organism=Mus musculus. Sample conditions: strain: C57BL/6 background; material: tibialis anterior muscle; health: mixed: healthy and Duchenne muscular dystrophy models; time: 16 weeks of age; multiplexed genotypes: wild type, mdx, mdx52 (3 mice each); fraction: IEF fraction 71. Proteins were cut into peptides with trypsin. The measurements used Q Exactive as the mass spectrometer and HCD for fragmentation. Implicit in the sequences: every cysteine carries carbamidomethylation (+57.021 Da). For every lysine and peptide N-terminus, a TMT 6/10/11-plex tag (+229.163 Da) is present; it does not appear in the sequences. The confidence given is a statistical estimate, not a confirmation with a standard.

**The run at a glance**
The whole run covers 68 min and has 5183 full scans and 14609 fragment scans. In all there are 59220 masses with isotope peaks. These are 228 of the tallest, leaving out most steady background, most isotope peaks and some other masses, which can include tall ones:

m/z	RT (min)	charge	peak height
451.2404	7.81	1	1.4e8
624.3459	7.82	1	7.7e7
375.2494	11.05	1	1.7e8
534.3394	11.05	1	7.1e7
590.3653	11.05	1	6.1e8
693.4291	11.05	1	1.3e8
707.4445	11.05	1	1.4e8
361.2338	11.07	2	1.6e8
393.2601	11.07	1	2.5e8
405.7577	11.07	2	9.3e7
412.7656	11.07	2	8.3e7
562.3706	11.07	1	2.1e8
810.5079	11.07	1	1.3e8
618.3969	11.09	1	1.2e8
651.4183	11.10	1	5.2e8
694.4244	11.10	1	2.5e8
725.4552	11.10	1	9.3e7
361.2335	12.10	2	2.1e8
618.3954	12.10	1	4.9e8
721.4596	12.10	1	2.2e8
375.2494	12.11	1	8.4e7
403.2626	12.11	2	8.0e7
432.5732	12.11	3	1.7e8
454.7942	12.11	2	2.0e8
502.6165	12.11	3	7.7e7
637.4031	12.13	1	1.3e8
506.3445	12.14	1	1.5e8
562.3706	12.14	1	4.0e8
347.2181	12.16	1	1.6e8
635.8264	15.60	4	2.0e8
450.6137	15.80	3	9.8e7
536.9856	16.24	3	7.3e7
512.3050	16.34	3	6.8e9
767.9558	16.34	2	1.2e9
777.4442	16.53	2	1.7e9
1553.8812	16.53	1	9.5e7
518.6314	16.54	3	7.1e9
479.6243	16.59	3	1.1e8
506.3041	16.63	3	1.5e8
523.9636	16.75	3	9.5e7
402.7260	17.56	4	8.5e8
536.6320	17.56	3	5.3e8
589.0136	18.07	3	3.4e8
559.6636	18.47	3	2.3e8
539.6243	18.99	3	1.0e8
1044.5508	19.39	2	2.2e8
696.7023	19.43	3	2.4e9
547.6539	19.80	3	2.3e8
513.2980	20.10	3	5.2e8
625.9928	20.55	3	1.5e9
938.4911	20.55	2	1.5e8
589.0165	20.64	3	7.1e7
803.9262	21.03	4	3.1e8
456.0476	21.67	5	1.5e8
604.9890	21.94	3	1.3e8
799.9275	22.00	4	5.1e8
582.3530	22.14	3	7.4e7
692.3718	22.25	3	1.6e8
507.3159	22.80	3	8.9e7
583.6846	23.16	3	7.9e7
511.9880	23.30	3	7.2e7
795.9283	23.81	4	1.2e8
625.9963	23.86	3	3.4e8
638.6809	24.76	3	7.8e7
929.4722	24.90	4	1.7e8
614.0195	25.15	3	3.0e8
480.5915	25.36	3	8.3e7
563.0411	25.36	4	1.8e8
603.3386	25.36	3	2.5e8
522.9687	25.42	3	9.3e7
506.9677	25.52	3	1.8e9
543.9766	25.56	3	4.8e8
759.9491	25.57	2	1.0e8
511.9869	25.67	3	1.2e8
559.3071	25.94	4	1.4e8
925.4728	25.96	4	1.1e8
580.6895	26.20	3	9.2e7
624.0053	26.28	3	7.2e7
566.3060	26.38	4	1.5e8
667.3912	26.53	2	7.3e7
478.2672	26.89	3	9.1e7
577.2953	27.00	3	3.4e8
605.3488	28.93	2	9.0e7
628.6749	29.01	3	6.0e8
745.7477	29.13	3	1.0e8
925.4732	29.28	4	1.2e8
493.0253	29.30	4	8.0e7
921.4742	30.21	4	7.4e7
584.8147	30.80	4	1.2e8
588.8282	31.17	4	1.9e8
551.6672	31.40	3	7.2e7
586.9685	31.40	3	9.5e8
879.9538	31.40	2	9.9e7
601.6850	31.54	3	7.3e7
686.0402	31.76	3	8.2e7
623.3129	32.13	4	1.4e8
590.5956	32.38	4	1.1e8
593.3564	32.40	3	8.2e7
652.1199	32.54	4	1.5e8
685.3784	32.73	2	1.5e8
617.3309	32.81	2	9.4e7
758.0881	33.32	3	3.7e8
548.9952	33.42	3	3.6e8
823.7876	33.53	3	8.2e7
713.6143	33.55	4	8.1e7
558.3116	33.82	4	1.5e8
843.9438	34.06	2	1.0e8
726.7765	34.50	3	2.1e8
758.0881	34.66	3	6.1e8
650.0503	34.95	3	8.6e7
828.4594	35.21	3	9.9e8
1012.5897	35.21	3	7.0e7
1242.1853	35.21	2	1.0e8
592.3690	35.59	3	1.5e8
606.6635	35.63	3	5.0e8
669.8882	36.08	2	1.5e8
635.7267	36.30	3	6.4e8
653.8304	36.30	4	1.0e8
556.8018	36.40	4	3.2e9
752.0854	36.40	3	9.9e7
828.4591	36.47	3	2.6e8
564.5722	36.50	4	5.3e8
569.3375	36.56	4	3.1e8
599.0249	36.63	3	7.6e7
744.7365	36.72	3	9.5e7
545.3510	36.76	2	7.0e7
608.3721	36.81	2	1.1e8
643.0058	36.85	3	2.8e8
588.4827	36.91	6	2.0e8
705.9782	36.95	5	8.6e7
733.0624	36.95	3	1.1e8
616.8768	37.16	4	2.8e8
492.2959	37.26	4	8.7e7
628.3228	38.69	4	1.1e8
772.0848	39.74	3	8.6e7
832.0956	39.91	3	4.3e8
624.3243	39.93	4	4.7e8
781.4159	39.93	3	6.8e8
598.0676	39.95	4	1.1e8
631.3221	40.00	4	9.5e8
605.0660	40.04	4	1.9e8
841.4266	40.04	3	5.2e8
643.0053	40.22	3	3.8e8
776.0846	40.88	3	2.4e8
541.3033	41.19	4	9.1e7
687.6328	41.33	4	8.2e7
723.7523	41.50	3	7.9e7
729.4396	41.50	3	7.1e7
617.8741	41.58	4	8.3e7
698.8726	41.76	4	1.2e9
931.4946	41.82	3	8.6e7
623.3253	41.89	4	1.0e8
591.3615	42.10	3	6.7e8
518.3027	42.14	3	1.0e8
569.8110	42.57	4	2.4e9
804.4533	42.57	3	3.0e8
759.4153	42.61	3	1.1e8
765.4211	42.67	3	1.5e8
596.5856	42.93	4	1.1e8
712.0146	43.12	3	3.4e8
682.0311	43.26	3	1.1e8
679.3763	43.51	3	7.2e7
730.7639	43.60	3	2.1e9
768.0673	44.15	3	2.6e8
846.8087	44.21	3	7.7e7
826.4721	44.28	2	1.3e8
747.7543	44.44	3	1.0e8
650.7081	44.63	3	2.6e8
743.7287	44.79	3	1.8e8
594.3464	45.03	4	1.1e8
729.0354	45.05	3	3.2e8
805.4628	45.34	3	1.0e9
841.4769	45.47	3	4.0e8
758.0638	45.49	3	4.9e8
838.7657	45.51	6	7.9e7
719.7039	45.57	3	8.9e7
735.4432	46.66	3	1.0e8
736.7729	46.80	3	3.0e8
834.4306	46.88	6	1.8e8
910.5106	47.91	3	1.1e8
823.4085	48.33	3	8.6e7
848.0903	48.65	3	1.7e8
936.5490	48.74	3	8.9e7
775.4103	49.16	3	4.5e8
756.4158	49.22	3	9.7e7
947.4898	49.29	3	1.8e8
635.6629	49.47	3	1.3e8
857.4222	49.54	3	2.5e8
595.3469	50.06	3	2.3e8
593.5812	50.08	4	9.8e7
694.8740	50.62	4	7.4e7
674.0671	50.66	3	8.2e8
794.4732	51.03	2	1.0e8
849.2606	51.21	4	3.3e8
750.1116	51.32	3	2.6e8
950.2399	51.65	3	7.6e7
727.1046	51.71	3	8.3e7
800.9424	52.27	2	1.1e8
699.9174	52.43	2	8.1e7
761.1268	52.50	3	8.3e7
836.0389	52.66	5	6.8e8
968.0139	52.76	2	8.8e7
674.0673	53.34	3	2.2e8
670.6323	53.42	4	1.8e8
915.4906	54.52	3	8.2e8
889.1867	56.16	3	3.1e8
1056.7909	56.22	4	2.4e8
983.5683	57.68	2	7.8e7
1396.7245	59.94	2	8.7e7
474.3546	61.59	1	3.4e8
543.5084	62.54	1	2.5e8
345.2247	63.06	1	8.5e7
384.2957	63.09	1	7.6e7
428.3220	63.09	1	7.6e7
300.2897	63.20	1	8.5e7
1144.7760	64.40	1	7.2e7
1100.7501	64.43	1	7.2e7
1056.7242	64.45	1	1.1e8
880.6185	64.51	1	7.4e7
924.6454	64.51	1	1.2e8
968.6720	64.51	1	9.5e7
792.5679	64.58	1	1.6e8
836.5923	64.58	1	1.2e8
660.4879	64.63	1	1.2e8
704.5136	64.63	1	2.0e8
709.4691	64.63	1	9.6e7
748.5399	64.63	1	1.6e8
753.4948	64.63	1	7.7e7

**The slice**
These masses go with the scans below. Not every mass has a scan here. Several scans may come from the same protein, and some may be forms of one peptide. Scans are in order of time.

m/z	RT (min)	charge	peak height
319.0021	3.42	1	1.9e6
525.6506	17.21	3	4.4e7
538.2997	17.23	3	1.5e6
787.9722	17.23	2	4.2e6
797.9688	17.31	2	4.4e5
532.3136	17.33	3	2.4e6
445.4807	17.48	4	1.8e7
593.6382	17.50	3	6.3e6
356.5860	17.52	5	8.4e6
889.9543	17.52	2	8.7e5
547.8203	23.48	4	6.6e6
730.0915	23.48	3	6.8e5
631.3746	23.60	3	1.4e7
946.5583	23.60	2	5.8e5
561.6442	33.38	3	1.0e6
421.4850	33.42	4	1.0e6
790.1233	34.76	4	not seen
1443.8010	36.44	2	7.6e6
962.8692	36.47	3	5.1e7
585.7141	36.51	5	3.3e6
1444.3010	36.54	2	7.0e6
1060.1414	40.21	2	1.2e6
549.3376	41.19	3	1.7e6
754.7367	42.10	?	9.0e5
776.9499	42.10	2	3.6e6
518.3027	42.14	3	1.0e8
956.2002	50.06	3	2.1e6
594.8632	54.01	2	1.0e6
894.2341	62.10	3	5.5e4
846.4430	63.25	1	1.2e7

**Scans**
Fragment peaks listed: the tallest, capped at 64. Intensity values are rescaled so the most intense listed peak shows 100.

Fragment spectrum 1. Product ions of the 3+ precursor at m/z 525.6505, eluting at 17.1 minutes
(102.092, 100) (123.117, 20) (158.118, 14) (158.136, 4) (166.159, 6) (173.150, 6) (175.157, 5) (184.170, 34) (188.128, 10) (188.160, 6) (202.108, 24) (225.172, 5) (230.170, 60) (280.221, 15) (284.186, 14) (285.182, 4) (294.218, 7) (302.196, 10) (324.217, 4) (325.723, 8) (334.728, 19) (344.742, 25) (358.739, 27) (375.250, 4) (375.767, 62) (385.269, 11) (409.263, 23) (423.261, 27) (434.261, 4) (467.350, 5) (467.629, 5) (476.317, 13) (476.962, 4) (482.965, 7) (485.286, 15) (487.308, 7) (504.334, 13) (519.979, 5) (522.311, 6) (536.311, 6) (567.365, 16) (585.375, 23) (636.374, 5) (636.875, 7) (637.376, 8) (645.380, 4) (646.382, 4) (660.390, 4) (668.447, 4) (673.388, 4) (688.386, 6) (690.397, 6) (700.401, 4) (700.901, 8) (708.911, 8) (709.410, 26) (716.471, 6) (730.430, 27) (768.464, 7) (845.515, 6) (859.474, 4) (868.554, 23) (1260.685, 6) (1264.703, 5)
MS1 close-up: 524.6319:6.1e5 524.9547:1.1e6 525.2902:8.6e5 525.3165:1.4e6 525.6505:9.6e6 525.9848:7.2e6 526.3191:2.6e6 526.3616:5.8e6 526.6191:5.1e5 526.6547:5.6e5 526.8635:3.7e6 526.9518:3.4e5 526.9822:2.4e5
Top hit: KEEPEKQ, very likely
Peak assignments:
230.170: whole tag
294.218: b1^2+
358.739: b2^2+
423.261: b3^2+
487.308: y2-NH3
504.334: y2
519.979: parent-NH3^3+
536.311: b5^2+
716.471: b2
730.430: y4
845.515: b3
859.474: y5

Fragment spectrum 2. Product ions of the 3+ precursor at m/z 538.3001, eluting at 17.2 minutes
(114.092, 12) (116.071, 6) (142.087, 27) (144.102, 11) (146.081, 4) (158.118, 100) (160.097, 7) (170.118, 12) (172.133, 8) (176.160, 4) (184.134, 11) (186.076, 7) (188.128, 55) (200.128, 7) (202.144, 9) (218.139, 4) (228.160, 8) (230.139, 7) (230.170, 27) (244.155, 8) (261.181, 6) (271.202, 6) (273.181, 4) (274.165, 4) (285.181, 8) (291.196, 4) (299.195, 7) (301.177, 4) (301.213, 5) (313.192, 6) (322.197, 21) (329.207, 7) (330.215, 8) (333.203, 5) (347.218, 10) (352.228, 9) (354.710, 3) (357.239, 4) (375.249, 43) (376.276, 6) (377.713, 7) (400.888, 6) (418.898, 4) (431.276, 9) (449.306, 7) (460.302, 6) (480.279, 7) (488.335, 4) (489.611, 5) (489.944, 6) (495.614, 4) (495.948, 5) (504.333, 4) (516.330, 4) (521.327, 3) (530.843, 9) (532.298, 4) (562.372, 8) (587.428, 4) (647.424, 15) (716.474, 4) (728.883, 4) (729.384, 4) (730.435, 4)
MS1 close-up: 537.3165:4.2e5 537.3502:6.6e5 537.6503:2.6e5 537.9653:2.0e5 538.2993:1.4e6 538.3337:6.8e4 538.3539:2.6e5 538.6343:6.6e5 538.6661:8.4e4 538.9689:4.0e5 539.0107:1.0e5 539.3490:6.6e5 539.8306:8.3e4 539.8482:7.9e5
Top hit: KEEPEKQ plus a calcium ion in place of two protons (+37.947 Da), site not determined, long shot
Peak assignments:
230.170: whole tag
244.155: y2-NH3^2+
377.713: b2^2+
504.333: y2
532.298: parent-H2O^3+
587.428: b1
730.435: y4

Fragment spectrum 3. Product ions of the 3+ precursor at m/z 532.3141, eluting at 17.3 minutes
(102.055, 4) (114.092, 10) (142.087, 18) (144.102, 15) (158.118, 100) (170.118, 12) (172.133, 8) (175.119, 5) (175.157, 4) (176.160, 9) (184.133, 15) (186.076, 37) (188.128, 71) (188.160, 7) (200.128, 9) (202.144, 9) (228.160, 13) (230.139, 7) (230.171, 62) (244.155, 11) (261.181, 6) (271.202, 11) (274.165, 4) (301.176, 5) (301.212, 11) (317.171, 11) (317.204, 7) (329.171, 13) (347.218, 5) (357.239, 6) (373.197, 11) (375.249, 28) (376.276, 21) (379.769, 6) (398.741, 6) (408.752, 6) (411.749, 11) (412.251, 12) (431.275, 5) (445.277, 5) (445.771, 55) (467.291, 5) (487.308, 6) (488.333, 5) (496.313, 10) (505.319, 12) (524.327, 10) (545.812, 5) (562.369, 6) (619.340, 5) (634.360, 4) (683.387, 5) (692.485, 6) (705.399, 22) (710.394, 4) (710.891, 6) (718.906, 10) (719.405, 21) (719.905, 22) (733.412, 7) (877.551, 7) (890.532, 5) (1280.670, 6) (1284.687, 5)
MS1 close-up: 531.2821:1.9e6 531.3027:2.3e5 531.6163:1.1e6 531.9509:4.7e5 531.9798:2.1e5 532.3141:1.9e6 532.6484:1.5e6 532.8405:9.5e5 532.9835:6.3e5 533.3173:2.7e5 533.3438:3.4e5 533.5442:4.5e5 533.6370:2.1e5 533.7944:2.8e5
Top hit: SKTDAEEK, near certain
Peak assignments:
102.055: imm E
230.171: whole tag
244.155: y2-H2O^2+
317.204: b1
376.276: y1
445.771: b4^2+
487.308: y2-H2O
505.319: y2
545.812: b6^2+
634.360: y3
705.399: y4
890.532: b4

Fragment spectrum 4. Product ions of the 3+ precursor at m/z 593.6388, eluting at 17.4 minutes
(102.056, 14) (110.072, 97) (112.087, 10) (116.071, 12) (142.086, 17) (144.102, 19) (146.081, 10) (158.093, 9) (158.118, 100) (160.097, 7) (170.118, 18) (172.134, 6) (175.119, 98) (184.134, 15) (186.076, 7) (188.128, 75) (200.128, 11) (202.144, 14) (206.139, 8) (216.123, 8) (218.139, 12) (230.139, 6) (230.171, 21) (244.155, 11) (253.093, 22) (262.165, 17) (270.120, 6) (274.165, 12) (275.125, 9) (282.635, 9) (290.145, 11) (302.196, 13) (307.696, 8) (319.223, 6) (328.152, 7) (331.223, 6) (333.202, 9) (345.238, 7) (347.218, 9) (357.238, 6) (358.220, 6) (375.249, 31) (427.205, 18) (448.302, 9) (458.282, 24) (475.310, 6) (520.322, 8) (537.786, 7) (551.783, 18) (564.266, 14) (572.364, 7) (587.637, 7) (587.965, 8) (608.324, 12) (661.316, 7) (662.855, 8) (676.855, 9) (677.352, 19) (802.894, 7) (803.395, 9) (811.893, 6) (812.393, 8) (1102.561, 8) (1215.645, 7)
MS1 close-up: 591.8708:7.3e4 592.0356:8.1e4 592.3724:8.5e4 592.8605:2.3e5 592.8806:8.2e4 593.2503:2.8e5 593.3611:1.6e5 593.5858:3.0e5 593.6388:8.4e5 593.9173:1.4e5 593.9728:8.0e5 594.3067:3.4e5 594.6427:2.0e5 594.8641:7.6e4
Top hit: LDRETEELHHDR, near certain
Peak assignments:
102.056: imm E
110.072: imm H
112.087: imm R-NH3
158.093: y1-NH3
175.119: y1
230.171: whole tag
282.635: y4^2+
290.145: y2
307.696: b3^2+
427.205: y3
458.282: b2
551.783: b7^2+
564.266: y4
587.637: parent-H2O^3+
587.965: parent-NH3^3+
608.324: b8^2+
661.316: y10^2+
676.855: b9^2+
677.352: y5
802.894: b11^2+
803.395: b11^2+ M+1
1102.561: b7
1215.645: b8

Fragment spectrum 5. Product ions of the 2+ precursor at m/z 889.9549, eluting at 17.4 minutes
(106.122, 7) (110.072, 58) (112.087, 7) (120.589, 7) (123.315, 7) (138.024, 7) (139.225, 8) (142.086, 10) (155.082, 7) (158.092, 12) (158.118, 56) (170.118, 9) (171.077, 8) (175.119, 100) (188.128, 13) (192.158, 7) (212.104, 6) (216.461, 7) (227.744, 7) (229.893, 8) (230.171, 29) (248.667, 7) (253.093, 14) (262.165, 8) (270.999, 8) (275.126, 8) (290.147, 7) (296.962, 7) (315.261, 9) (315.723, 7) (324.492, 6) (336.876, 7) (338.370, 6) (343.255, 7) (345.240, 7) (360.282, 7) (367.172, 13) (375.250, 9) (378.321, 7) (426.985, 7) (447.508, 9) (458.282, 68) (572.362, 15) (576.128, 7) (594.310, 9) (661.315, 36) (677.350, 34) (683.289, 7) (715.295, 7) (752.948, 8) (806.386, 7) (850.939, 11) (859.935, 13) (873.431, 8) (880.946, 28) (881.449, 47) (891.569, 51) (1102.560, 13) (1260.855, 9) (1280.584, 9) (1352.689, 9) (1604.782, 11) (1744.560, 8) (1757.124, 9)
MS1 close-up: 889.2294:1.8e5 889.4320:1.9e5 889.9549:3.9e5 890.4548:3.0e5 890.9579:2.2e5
The same neutral mass as scan 4, in a different charge state and at about the same time. The peaks in common include scan 4's b2, b7, y1, y2, y5 and y10^2+.
Top hit: LDRETEELHHDR, near certain
Peak assignments:
110.072: imm H
112.087: imm R-NH3
158.092: y1-NH3
175.119: y1
230.171: whole tag
253.093: internal-HD
275.126: internal-HH
290.147: y2
315.261: a1
343.255: b1
458.282: b2
661.315: y10^2+
677.350: y5
806.386: y6
880.946: parent-H2O^2+
881.449: parent-NH3^2+
1102.560: b7
1352.689: b9
1604.782: b11

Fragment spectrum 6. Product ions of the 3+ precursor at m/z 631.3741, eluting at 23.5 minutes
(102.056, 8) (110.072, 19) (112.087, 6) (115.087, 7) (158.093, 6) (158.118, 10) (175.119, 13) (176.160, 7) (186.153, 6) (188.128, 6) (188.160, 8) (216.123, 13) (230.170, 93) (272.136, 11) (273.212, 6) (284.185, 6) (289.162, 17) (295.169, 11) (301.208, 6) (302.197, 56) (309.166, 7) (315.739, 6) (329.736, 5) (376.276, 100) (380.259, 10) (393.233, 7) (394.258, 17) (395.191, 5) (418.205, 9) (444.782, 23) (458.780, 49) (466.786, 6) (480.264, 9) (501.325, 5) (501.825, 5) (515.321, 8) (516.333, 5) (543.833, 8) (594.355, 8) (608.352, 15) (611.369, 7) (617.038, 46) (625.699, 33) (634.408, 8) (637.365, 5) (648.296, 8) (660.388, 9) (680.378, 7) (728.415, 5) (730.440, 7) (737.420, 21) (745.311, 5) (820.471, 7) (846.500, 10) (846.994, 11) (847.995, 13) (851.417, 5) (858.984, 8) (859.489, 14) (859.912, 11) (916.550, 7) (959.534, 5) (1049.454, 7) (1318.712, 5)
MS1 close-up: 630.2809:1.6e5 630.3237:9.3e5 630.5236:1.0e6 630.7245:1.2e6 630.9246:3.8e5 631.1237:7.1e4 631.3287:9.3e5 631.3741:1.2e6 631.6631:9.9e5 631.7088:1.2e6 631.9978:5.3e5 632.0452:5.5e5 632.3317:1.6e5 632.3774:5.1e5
Top hit: AKEELGEGSRK isolated at M+1, very likely
Peak assignments:
102.056: imm E
112.087: imm R-NH3
230.170: whole tag
273.212: a1
301.208: b1
329.736: b2^2+
376.276: y1
394.258: b3^2+
458.780: b4^2+
515.321: b5^2+
543.833: b6^2+
608.352: b7^2+
680.378: b9^2+
916.550: b4

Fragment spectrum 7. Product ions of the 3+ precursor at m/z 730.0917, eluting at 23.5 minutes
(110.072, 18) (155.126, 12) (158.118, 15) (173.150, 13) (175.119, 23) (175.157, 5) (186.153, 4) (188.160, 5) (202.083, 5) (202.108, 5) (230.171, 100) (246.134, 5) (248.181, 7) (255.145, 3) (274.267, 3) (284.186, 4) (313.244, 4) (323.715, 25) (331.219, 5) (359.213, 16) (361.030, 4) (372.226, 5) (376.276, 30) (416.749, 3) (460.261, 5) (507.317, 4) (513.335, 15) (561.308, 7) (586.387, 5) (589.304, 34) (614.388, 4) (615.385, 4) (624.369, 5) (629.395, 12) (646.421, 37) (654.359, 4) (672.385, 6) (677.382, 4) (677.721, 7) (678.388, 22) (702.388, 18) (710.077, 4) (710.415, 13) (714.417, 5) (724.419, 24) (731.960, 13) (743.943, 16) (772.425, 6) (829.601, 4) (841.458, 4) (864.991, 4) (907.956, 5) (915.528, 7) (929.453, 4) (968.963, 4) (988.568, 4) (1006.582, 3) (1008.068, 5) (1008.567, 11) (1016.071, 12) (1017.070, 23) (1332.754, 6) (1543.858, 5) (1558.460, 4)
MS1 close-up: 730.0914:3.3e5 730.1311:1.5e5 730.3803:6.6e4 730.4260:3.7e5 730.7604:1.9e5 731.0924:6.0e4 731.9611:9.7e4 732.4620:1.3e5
Top hit: ETELPAKEADKNR, near certain
Peak assignments:
175.119: y1
230.171: whole tag
323.715: y3^2+
331.219: a1
359.213: b1
372.226: y4-H2O^2+
416.749: y5^2+
460.261: b2
561.308: a3
589.304: b3
629.395: y3-NH3
646.421: y3
702.388: b4
714.417: b9^2+
724.419: parent-NH3^3+
743.943: y9^2+
841.458: internal-PAKEAD
915.528: y12^2+

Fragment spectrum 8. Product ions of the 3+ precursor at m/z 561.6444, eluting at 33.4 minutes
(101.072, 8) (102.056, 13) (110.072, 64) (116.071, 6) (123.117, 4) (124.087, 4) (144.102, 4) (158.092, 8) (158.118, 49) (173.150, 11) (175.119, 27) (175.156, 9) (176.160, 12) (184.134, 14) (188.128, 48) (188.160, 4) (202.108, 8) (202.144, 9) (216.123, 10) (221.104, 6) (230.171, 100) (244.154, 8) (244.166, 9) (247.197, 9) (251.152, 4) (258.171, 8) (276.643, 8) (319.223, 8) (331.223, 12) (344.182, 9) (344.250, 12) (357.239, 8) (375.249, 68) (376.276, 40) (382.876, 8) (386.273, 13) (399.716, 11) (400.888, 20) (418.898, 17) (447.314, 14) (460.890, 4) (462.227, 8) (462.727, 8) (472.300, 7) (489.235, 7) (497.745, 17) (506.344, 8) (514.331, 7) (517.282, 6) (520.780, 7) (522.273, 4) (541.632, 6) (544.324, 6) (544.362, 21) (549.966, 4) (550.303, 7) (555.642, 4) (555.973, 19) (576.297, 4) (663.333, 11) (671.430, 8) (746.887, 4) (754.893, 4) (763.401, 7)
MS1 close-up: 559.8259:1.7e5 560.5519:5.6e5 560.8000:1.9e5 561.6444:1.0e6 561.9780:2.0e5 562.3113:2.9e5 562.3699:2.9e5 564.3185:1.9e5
Top hit: RQELEAELAK + a calcium ion in place of two protons (+37.947 Da) (site open), very likely
Peak assignments:
101.072: imm Q
102.056: imm E
230.171: whole tag
376.276: y1
386.273: b1
447.314: y2
462.227: b5^2+
462.727: b5^2+ M+1
489.235: b6-NH3^2+
497.745: b6^2+
514.331: b2
520.780: y7^2+
555.642: parent-H2O^3+
555.973: parent-NH3^3+
576.297: y8-H2O^2+
671.430: y4-H2O

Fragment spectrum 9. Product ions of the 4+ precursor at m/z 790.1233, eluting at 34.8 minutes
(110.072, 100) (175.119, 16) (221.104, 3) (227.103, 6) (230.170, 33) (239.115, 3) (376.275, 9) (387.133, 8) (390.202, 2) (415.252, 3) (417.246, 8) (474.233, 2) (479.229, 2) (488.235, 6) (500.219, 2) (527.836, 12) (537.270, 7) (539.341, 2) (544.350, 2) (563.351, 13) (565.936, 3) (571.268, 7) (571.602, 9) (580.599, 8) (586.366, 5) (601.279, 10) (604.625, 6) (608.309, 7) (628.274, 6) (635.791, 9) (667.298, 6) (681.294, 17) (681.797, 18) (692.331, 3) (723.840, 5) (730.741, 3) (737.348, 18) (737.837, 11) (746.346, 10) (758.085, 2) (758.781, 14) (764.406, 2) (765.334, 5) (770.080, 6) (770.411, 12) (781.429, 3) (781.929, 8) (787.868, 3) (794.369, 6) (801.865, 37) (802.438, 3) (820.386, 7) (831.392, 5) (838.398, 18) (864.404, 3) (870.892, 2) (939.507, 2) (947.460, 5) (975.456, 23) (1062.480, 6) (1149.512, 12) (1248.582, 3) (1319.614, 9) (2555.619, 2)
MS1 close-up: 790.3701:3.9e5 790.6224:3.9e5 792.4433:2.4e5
Top hit: CFAETHPECLQHVAVSSGSGQNDLER, near certain
Peak assignments:
110.072: imm H
175.119: y1
221.104: internal-TH-H2O
227.103: internal-PE
230.170: whole tag
239.115: internal-TH
387.133: internal-PEC
390.202: b1
417.246: y3
479.229: b6-H2O^2+
488.235: b6^2+
500.219: internal-PECL
537.270: b2
580.599: b12^3+
601.279: b8^2+
608.309: b3
628.274: internal-PECLQ
681.294: b9^2+
681.797: b9^2+ M+1
737.348: b4
737.837: b10^2+
765.334: internal-PECLQH
801.865: b11^2+
820.386: b5-H2O
831.392: y7
838.398: b5
947.460: a6
975.456: b6
1062.480: y10
1149.512: y11
1248.582: y12
1319.614: y13

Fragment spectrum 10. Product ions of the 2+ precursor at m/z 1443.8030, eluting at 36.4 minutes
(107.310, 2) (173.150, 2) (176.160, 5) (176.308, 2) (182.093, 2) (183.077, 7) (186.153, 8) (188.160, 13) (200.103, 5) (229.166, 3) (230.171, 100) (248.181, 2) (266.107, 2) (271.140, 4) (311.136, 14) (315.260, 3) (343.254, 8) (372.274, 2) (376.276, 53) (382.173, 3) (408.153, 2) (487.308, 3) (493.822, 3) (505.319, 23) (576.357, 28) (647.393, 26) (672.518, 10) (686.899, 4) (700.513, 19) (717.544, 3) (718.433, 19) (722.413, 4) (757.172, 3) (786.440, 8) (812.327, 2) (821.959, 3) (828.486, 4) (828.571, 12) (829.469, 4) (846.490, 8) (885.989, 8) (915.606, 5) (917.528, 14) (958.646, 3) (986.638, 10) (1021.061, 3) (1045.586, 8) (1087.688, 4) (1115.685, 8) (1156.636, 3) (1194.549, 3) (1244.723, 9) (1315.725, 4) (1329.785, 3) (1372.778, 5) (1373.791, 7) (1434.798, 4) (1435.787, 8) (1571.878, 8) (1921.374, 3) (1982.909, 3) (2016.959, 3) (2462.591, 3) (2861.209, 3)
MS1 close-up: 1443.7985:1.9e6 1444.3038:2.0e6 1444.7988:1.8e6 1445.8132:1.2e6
Top hit: LKQSAEEQAQAQAQAQAAAEK, near certain
Peak assignments:
200.103: internal-QA
230.171: whole tag
271.140: internal-AQA
315.260: a1
343.254: b1
376.276: y1
487.308: y2-H2O
505.319: y2
576.357: y3
647.393: y4
672.518: a2
700.513: b2
718.433: y5
786.440: b10^2+
821.959: b11^2+
828.486: y6-H2O
828.571: b3
829.469: y6-NH3
846.490: y6
885.989: b12^2+
915.606: b4
917.528: y7
958.646: a5
986.638: b5
1021.061: b15^2+
1045.586: y8
1087.688: a6
1115.685: b6
1244.723: b7
1315.725: y11
1372.778: b8
1373.791: b8 M+1
1434.798: parent-H2O^2+
1571.878: b10

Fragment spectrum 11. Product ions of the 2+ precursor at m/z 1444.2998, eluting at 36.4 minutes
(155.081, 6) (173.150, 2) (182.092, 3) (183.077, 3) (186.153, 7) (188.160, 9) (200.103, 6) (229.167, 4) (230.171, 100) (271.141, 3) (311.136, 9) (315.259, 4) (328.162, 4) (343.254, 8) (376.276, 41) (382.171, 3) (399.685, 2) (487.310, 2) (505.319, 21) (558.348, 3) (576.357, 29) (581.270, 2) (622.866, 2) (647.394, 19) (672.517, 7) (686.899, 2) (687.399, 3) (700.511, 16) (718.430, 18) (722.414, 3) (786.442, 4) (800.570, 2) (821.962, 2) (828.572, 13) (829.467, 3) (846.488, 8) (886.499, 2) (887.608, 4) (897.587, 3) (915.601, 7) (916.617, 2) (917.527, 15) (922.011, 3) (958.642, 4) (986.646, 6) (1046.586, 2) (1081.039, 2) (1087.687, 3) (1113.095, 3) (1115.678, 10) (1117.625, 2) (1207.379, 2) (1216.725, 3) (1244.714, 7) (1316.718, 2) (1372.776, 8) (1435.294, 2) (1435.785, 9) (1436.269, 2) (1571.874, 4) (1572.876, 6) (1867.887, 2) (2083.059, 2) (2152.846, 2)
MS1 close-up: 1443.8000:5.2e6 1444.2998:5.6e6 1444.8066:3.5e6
Against scan 10, this peptide measures about 0.99 Da heavier. Recurring here: scan 10's b11^2+, y1, y2, y3, y4, y5, y6 and y7.
Top hit: LKQSAEEQAQAQAQ(deam)AQAAAEK, likely; LKQSAEEQAQAQAQAQAAAEK isolated at M+1, long shot; LKQSAEEQAQAQ(deam)AQAQAAAEK, long shot
Peak assignments for the leading candidate:
200.103: internal-QA
230.171: whole tag
271.141: internal-AQA
315.259: a1
328.162: internal-QAQ
343.254: b1
376.276: y1
487.310: y2-H2O
505.319: y2
558.348: y3-H2O
576.357: y3
647.394: y4
672.517: a2
700.511: b2
718.430: y5
786.442: b10^2+
800.570: a3
821.962: b11^2+
828.572: b3
829.467: y6-NH3
846.488: y6
887.608: a4
897.587: b4-H2O
915.601: b4
917.527: y7
958.642: a5
986.646: b5
1087.687: a6
1115.678: b6
1216.725: a7
1244.714: b7
1372.776: b8
1435.294: parent-H2O^2+
1435.785: parent-NH3^2+
1571.874: b10
1572.876: b10 M+1

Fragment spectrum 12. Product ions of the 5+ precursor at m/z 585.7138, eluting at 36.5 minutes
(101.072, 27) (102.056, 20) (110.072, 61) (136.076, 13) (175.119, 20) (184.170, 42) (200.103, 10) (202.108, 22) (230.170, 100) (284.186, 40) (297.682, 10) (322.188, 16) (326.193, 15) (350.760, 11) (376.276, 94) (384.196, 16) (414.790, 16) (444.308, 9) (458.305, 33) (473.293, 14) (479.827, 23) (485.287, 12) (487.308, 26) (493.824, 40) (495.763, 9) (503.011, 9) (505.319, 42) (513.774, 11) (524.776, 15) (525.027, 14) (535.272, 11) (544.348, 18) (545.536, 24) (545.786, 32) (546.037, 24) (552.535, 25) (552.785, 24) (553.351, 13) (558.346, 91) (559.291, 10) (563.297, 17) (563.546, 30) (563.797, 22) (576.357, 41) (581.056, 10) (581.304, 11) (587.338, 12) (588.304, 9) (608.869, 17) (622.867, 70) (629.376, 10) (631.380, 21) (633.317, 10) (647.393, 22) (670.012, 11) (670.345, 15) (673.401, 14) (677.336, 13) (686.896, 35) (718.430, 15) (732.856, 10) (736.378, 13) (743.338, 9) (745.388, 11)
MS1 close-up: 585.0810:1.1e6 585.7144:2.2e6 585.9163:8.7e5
Top hit: unidentified

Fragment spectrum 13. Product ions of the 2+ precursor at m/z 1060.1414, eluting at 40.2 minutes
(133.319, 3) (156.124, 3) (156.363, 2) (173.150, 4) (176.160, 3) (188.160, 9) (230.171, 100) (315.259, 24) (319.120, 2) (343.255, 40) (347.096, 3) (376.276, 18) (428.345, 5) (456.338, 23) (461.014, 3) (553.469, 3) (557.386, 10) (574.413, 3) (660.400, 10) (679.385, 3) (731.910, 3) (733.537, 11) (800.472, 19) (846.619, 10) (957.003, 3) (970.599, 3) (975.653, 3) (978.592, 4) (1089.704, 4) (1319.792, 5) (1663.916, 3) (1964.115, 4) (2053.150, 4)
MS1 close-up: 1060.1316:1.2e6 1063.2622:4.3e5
Top hit: LITQDTENELKK, very likely
Peak assignments:
230.171: whole tag
315.259: a1
343.255: b1
376.276: y1
428.345: a2
456.338: b2
557.386: b3
660.400: y7^2+
733.537: y2
800.472: b5
846.619: y3
975.653: y4
1089.704: y5
1319.792: y7
1663.916: y10

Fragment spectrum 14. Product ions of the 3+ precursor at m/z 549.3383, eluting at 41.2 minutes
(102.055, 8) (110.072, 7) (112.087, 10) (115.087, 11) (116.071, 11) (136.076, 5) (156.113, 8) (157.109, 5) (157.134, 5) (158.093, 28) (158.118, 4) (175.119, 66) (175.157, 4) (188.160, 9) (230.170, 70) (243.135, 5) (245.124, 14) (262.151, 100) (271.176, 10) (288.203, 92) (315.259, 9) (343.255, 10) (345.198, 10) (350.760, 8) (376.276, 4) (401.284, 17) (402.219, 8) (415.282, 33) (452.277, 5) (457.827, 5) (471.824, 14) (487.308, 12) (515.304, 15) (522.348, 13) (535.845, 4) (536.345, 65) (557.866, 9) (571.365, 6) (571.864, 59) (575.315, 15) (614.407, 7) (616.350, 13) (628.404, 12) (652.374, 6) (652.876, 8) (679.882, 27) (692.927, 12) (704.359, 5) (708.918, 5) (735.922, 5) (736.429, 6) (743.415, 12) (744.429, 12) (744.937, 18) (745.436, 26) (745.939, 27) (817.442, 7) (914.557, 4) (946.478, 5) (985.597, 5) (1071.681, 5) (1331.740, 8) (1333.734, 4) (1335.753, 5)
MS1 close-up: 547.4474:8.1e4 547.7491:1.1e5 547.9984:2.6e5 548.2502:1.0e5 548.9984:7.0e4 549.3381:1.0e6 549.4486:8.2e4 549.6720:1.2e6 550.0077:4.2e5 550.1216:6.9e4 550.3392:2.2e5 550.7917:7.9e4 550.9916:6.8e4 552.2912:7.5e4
Top hit: IKELEAIESR, near certain
Peak assignments:
102.055: imm E
112.087: imm R-NH3
157.109: y1-H2O
158.093: y1-NH3
175.119: y1
230.170: whole tag
243.135: internal-EL
245.124: y2-NH3
262.151: y2
315.259: a1
343.255: b1
350.760: b2^2+
415.282: b3^2+
471.824: b4^2+
487.308: internal-KE
536.345: b5^2+
571.864: b6^2+
575.315: y5
628.404: b7^2+
652.374: y9^2+
652.876: y9^2+ M+1
692.927: b8^2+
704.359: y6
817.442: y7
946.478: y8
1071.681: b5

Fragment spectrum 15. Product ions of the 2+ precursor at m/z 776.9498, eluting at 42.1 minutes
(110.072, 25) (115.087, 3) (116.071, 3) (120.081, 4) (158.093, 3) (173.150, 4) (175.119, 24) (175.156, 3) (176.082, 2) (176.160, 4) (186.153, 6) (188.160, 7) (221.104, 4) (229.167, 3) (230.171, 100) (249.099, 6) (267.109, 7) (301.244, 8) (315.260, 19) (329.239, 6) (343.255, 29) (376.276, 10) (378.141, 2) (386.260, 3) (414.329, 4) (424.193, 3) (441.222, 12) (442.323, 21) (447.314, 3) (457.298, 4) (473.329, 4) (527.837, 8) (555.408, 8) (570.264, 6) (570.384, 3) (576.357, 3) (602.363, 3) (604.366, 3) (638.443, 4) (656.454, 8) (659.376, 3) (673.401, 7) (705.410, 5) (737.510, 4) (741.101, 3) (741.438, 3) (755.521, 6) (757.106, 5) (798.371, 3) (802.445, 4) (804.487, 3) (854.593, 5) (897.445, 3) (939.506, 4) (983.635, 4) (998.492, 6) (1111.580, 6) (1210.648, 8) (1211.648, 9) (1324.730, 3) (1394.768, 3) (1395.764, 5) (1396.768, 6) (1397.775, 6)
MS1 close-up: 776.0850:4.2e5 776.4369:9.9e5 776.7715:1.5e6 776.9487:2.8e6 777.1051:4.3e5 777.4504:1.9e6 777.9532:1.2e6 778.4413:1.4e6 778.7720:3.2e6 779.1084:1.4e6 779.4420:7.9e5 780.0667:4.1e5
Top hit: IVITVVEEHER, near certain
Peak assignments:
110.072: imm H
158.093: y1-NH3
175.119: y1
230.171: whole tag
249.099: internal-EH-H2O
267.109: internal-EH
315.260: a1
343.255: b1
414.329: a2
424.193: y3-NH3
441.222: y3
442.323: b2
555.408: b3
570.264: y4
638.443: b4-H2O
656.454: b4
737.510: b5-H2O
755.521: b5
798.371: y6
854.593: b6
897.445: y7
983.635: b7
998.492: y8
1111.580: y9
1210.648: y10
1211.648: y10 M+1

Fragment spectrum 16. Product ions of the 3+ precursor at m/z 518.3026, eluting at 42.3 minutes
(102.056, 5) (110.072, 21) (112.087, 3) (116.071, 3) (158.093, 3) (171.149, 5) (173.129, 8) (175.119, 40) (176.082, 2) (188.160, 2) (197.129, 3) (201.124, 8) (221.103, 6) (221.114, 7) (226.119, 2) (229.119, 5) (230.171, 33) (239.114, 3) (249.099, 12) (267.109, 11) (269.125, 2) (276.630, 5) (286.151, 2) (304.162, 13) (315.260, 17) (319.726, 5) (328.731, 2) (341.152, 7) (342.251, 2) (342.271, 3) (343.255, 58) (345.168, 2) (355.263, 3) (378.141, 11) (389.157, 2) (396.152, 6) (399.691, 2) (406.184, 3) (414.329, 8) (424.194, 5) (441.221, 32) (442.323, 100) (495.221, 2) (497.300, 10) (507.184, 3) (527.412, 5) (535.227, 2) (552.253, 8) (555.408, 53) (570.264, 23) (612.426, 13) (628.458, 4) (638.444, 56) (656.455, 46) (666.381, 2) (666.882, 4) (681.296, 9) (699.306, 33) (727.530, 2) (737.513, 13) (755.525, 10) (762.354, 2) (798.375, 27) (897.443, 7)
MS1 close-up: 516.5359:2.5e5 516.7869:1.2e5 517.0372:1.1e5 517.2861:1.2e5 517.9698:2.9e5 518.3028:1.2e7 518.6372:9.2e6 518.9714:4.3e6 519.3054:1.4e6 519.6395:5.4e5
Same neutral mass as scan 15, at another charge and at about the same time. Recurring here: that scan's b3, b4, b5, y1, y3, y4, y6 and y7.
Top hit: IVITVVEEHER, near certain
Peak assignments:
102.056: imm E
110.072: imm H
112.087: imm R-NH3
158.093: y1-NH3
173.129: internal-TV-CO
175.119: y1
201.124: internal-TV
221.114: y3^2+
229.119: internal-VE
230.171: whole tag
239.114: internal-EH-CO
249.099: internal-EH-H2O
267.109: internal-EH
276.630: y4-H2O^2+
286.151: y2-H2O
304.162: y2
315.260: a1
341.152: y5-H2O^2+
343.255: b1
378.141: internal-EEH-H2O
396.152: internal-EEH
399.691: y6^2+
414.329: a2
424.194: y3-NH3
441.221: y3
442.323: b2
495.221: internal-VEEH
527.412: a3
552.253: y4-H2O
555.408: b3
570.264: y4
628.458: a4
638.444: b4-H2O
656.455: b4
681.296: y5-H2O
699.306: y5
727.530: a5
737.513: b5-H2O
755.525: b5
798.375: y6
897.443: y7

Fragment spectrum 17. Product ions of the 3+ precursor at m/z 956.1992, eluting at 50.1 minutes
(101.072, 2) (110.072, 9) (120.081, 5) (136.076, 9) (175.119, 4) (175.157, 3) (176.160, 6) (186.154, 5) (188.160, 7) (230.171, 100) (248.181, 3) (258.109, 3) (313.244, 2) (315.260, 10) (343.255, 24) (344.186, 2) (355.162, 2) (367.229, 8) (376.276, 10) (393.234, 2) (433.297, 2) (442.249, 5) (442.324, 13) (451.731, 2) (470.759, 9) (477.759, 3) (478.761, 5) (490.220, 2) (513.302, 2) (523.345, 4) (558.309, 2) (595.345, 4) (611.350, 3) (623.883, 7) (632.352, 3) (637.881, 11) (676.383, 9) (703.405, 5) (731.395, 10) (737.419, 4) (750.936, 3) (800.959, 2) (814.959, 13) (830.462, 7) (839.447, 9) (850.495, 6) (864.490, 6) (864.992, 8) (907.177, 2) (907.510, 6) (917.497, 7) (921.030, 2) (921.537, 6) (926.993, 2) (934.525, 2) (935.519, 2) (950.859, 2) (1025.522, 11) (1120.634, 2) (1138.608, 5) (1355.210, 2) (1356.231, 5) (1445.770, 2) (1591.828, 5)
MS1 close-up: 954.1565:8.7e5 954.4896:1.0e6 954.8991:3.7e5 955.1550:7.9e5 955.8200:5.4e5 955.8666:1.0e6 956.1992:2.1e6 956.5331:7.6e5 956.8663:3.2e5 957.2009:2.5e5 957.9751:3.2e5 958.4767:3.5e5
Top hit: no confident match

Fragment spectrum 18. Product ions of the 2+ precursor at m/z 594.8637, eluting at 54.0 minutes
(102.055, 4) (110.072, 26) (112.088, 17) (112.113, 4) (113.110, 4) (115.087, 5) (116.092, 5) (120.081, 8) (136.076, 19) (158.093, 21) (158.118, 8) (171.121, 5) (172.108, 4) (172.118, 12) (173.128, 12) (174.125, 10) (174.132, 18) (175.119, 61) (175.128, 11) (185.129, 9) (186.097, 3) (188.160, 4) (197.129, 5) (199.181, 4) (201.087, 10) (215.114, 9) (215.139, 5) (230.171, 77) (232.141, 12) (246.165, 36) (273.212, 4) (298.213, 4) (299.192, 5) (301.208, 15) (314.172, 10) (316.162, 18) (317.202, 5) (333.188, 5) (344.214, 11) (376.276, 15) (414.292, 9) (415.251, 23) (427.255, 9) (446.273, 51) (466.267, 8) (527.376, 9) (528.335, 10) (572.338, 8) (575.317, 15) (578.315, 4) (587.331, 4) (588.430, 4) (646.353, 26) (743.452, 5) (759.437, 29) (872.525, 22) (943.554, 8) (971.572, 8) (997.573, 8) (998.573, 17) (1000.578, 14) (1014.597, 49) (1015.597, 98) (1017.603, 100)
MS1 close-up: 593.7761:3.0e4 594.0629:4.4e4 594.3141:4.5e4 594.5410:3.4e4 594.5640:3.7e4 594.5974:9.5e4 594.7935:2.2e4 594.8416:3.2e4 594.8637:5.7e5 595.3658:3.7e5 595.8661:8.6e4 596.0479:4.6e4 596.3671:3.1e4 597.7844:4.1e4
Top hit: SILAELTGR, near certain
Peak assignments:
102.055: imm E
112.088: imm R-NH3
158.093: y1-NH3
175.119: y1
215.114: y2-NH3
230.171: whole tag
232.141: y2
298.213: internal-ILA
314.172: internal-LAE
316.162: y3-NH3
317.202: b1
333.188: y3
427.255: internal-ILAE
446.273: y4
575.317: y5
646.353: y6
743.452: b5
759.437: y7
872.525: y8
1014.597: b8

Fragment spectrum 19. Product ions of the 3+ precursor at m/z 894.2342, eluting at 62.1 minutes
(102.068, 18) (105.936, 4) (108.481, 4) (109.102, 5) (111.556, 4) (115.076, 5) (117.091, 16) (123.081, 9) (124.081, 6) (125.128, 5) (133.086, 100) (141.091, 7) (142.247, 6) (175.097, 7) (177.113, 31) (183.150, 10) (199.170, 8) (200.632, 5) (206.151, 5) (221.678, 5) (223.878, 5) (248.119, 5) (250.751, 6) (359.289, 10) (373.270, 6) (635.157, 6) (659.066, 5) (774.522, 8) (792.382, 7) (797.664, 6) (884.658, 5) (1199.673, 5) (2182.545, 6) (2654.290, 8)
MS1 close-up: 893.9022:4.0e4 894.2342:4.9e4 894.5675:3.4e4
Top hit: no confident match

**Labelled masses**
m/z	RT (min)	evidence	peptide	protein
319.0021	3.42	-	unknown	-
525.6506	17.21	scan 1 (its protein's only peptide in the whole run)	KEEPEKQ	Iscu (rests on one peptide)
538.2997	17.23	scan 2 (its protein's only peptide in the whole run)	KEEPEKQ + a calcium ion in place of two protons (+37.947 Da) (site open) (only a guess)	Iscu, if the peptide is right (rests on one peptide)
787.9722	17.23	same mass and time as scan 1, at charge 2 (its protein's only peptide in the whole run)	KEEPEKQ	Iscu (rests on one peptide)
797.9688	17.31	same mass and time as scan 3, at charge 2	SKTDAEEK	Filip1l
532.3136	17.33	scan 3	SKTDAEEK	Filip1l
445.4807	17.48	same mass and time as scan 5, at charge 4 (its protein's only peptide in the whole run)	LDRETEELHHDR	Edf1 (rests on one peptide)
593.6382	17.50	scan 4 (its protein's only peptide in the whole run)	LDRETEELHHDR	Edf1 (rests on one peptide)
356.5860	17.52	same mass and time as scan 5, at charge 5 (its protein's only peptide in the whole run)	LDRETEELHHDR	Edf1 (rests on one peptide)
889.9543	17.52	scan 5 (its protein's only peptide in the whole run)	LDRETEELHHDR	Edf1 (rests on one peptide)
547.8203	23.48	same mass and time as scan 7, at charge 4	ETELPAKEADKNR	Plec
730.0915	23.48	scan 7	ETELPAKEADKNR	Plec
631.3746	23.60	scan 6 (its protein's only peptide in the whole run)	AKEELGEGSRK isolated at M+1	Tmem38a (rests on one peptide)
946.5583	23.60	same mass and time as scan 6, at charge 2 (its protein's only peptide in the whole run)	AKEELGEGSRK isolated at M+1	Tmem38a (rests on one peptide)
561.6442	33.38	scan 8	RQELEAELAK and a calcium ion in place of two protons (+37.947 Da), position not fixed by the fragments	Plec
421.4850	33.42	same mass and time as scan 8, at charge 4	RQELEAELAK + a calcium ion in place of two protons (+37.947 Da) (site open)	Plec
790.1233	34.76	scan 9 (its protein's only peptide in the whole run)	CFAETHPECLQHVAVSSGSGQNDLER	Gmpr (rests on one peptide)
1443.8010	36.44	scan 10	LKQSAEEQAQAQAQAQAAAEK	Plec
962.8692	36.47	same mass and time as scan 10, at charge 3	LKQSAEEQAQAQAQAQAAAEK	Plec
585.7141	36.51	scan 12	unknown	-
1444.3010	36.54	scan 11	LKQSAEEQAQAQAQ(deam)AQAAAEK (modification uncertain)	Plec
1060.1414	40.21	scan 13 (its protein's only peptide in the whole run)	LITQDTENELKK	Stat5a (or a close relative) (rests on one peptide)
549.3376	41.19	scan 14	IKELEAIESR	Filip1l
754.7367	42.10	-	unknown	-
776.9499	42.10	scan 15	IVITVVEEHER	Plec
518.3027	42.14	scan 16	IVITVVEEHER	Plec
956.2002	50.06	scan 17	unknown	-
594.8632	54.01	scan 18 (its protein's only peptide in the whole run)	SILAELTGR	Pdha2 (rests on one peptide)
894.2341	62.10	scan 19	unknown	-
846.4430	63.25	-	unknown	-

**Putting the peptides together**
- Scans 3 and 14: 2 peptides of Filamin A-interacting protein 1-like (Filip1l, Q6P6L0). These scans cover residues 467-476 and 547-554 of its 1131 residues.
- Scans 7, 8, 10, 11, 15 and 16: 4 peptides of Plectin (Plec, Q9QXS1). These scans cover residues 474-486, 1895-1904, 2262-2282 and 3102-3112 of its 4691 residues.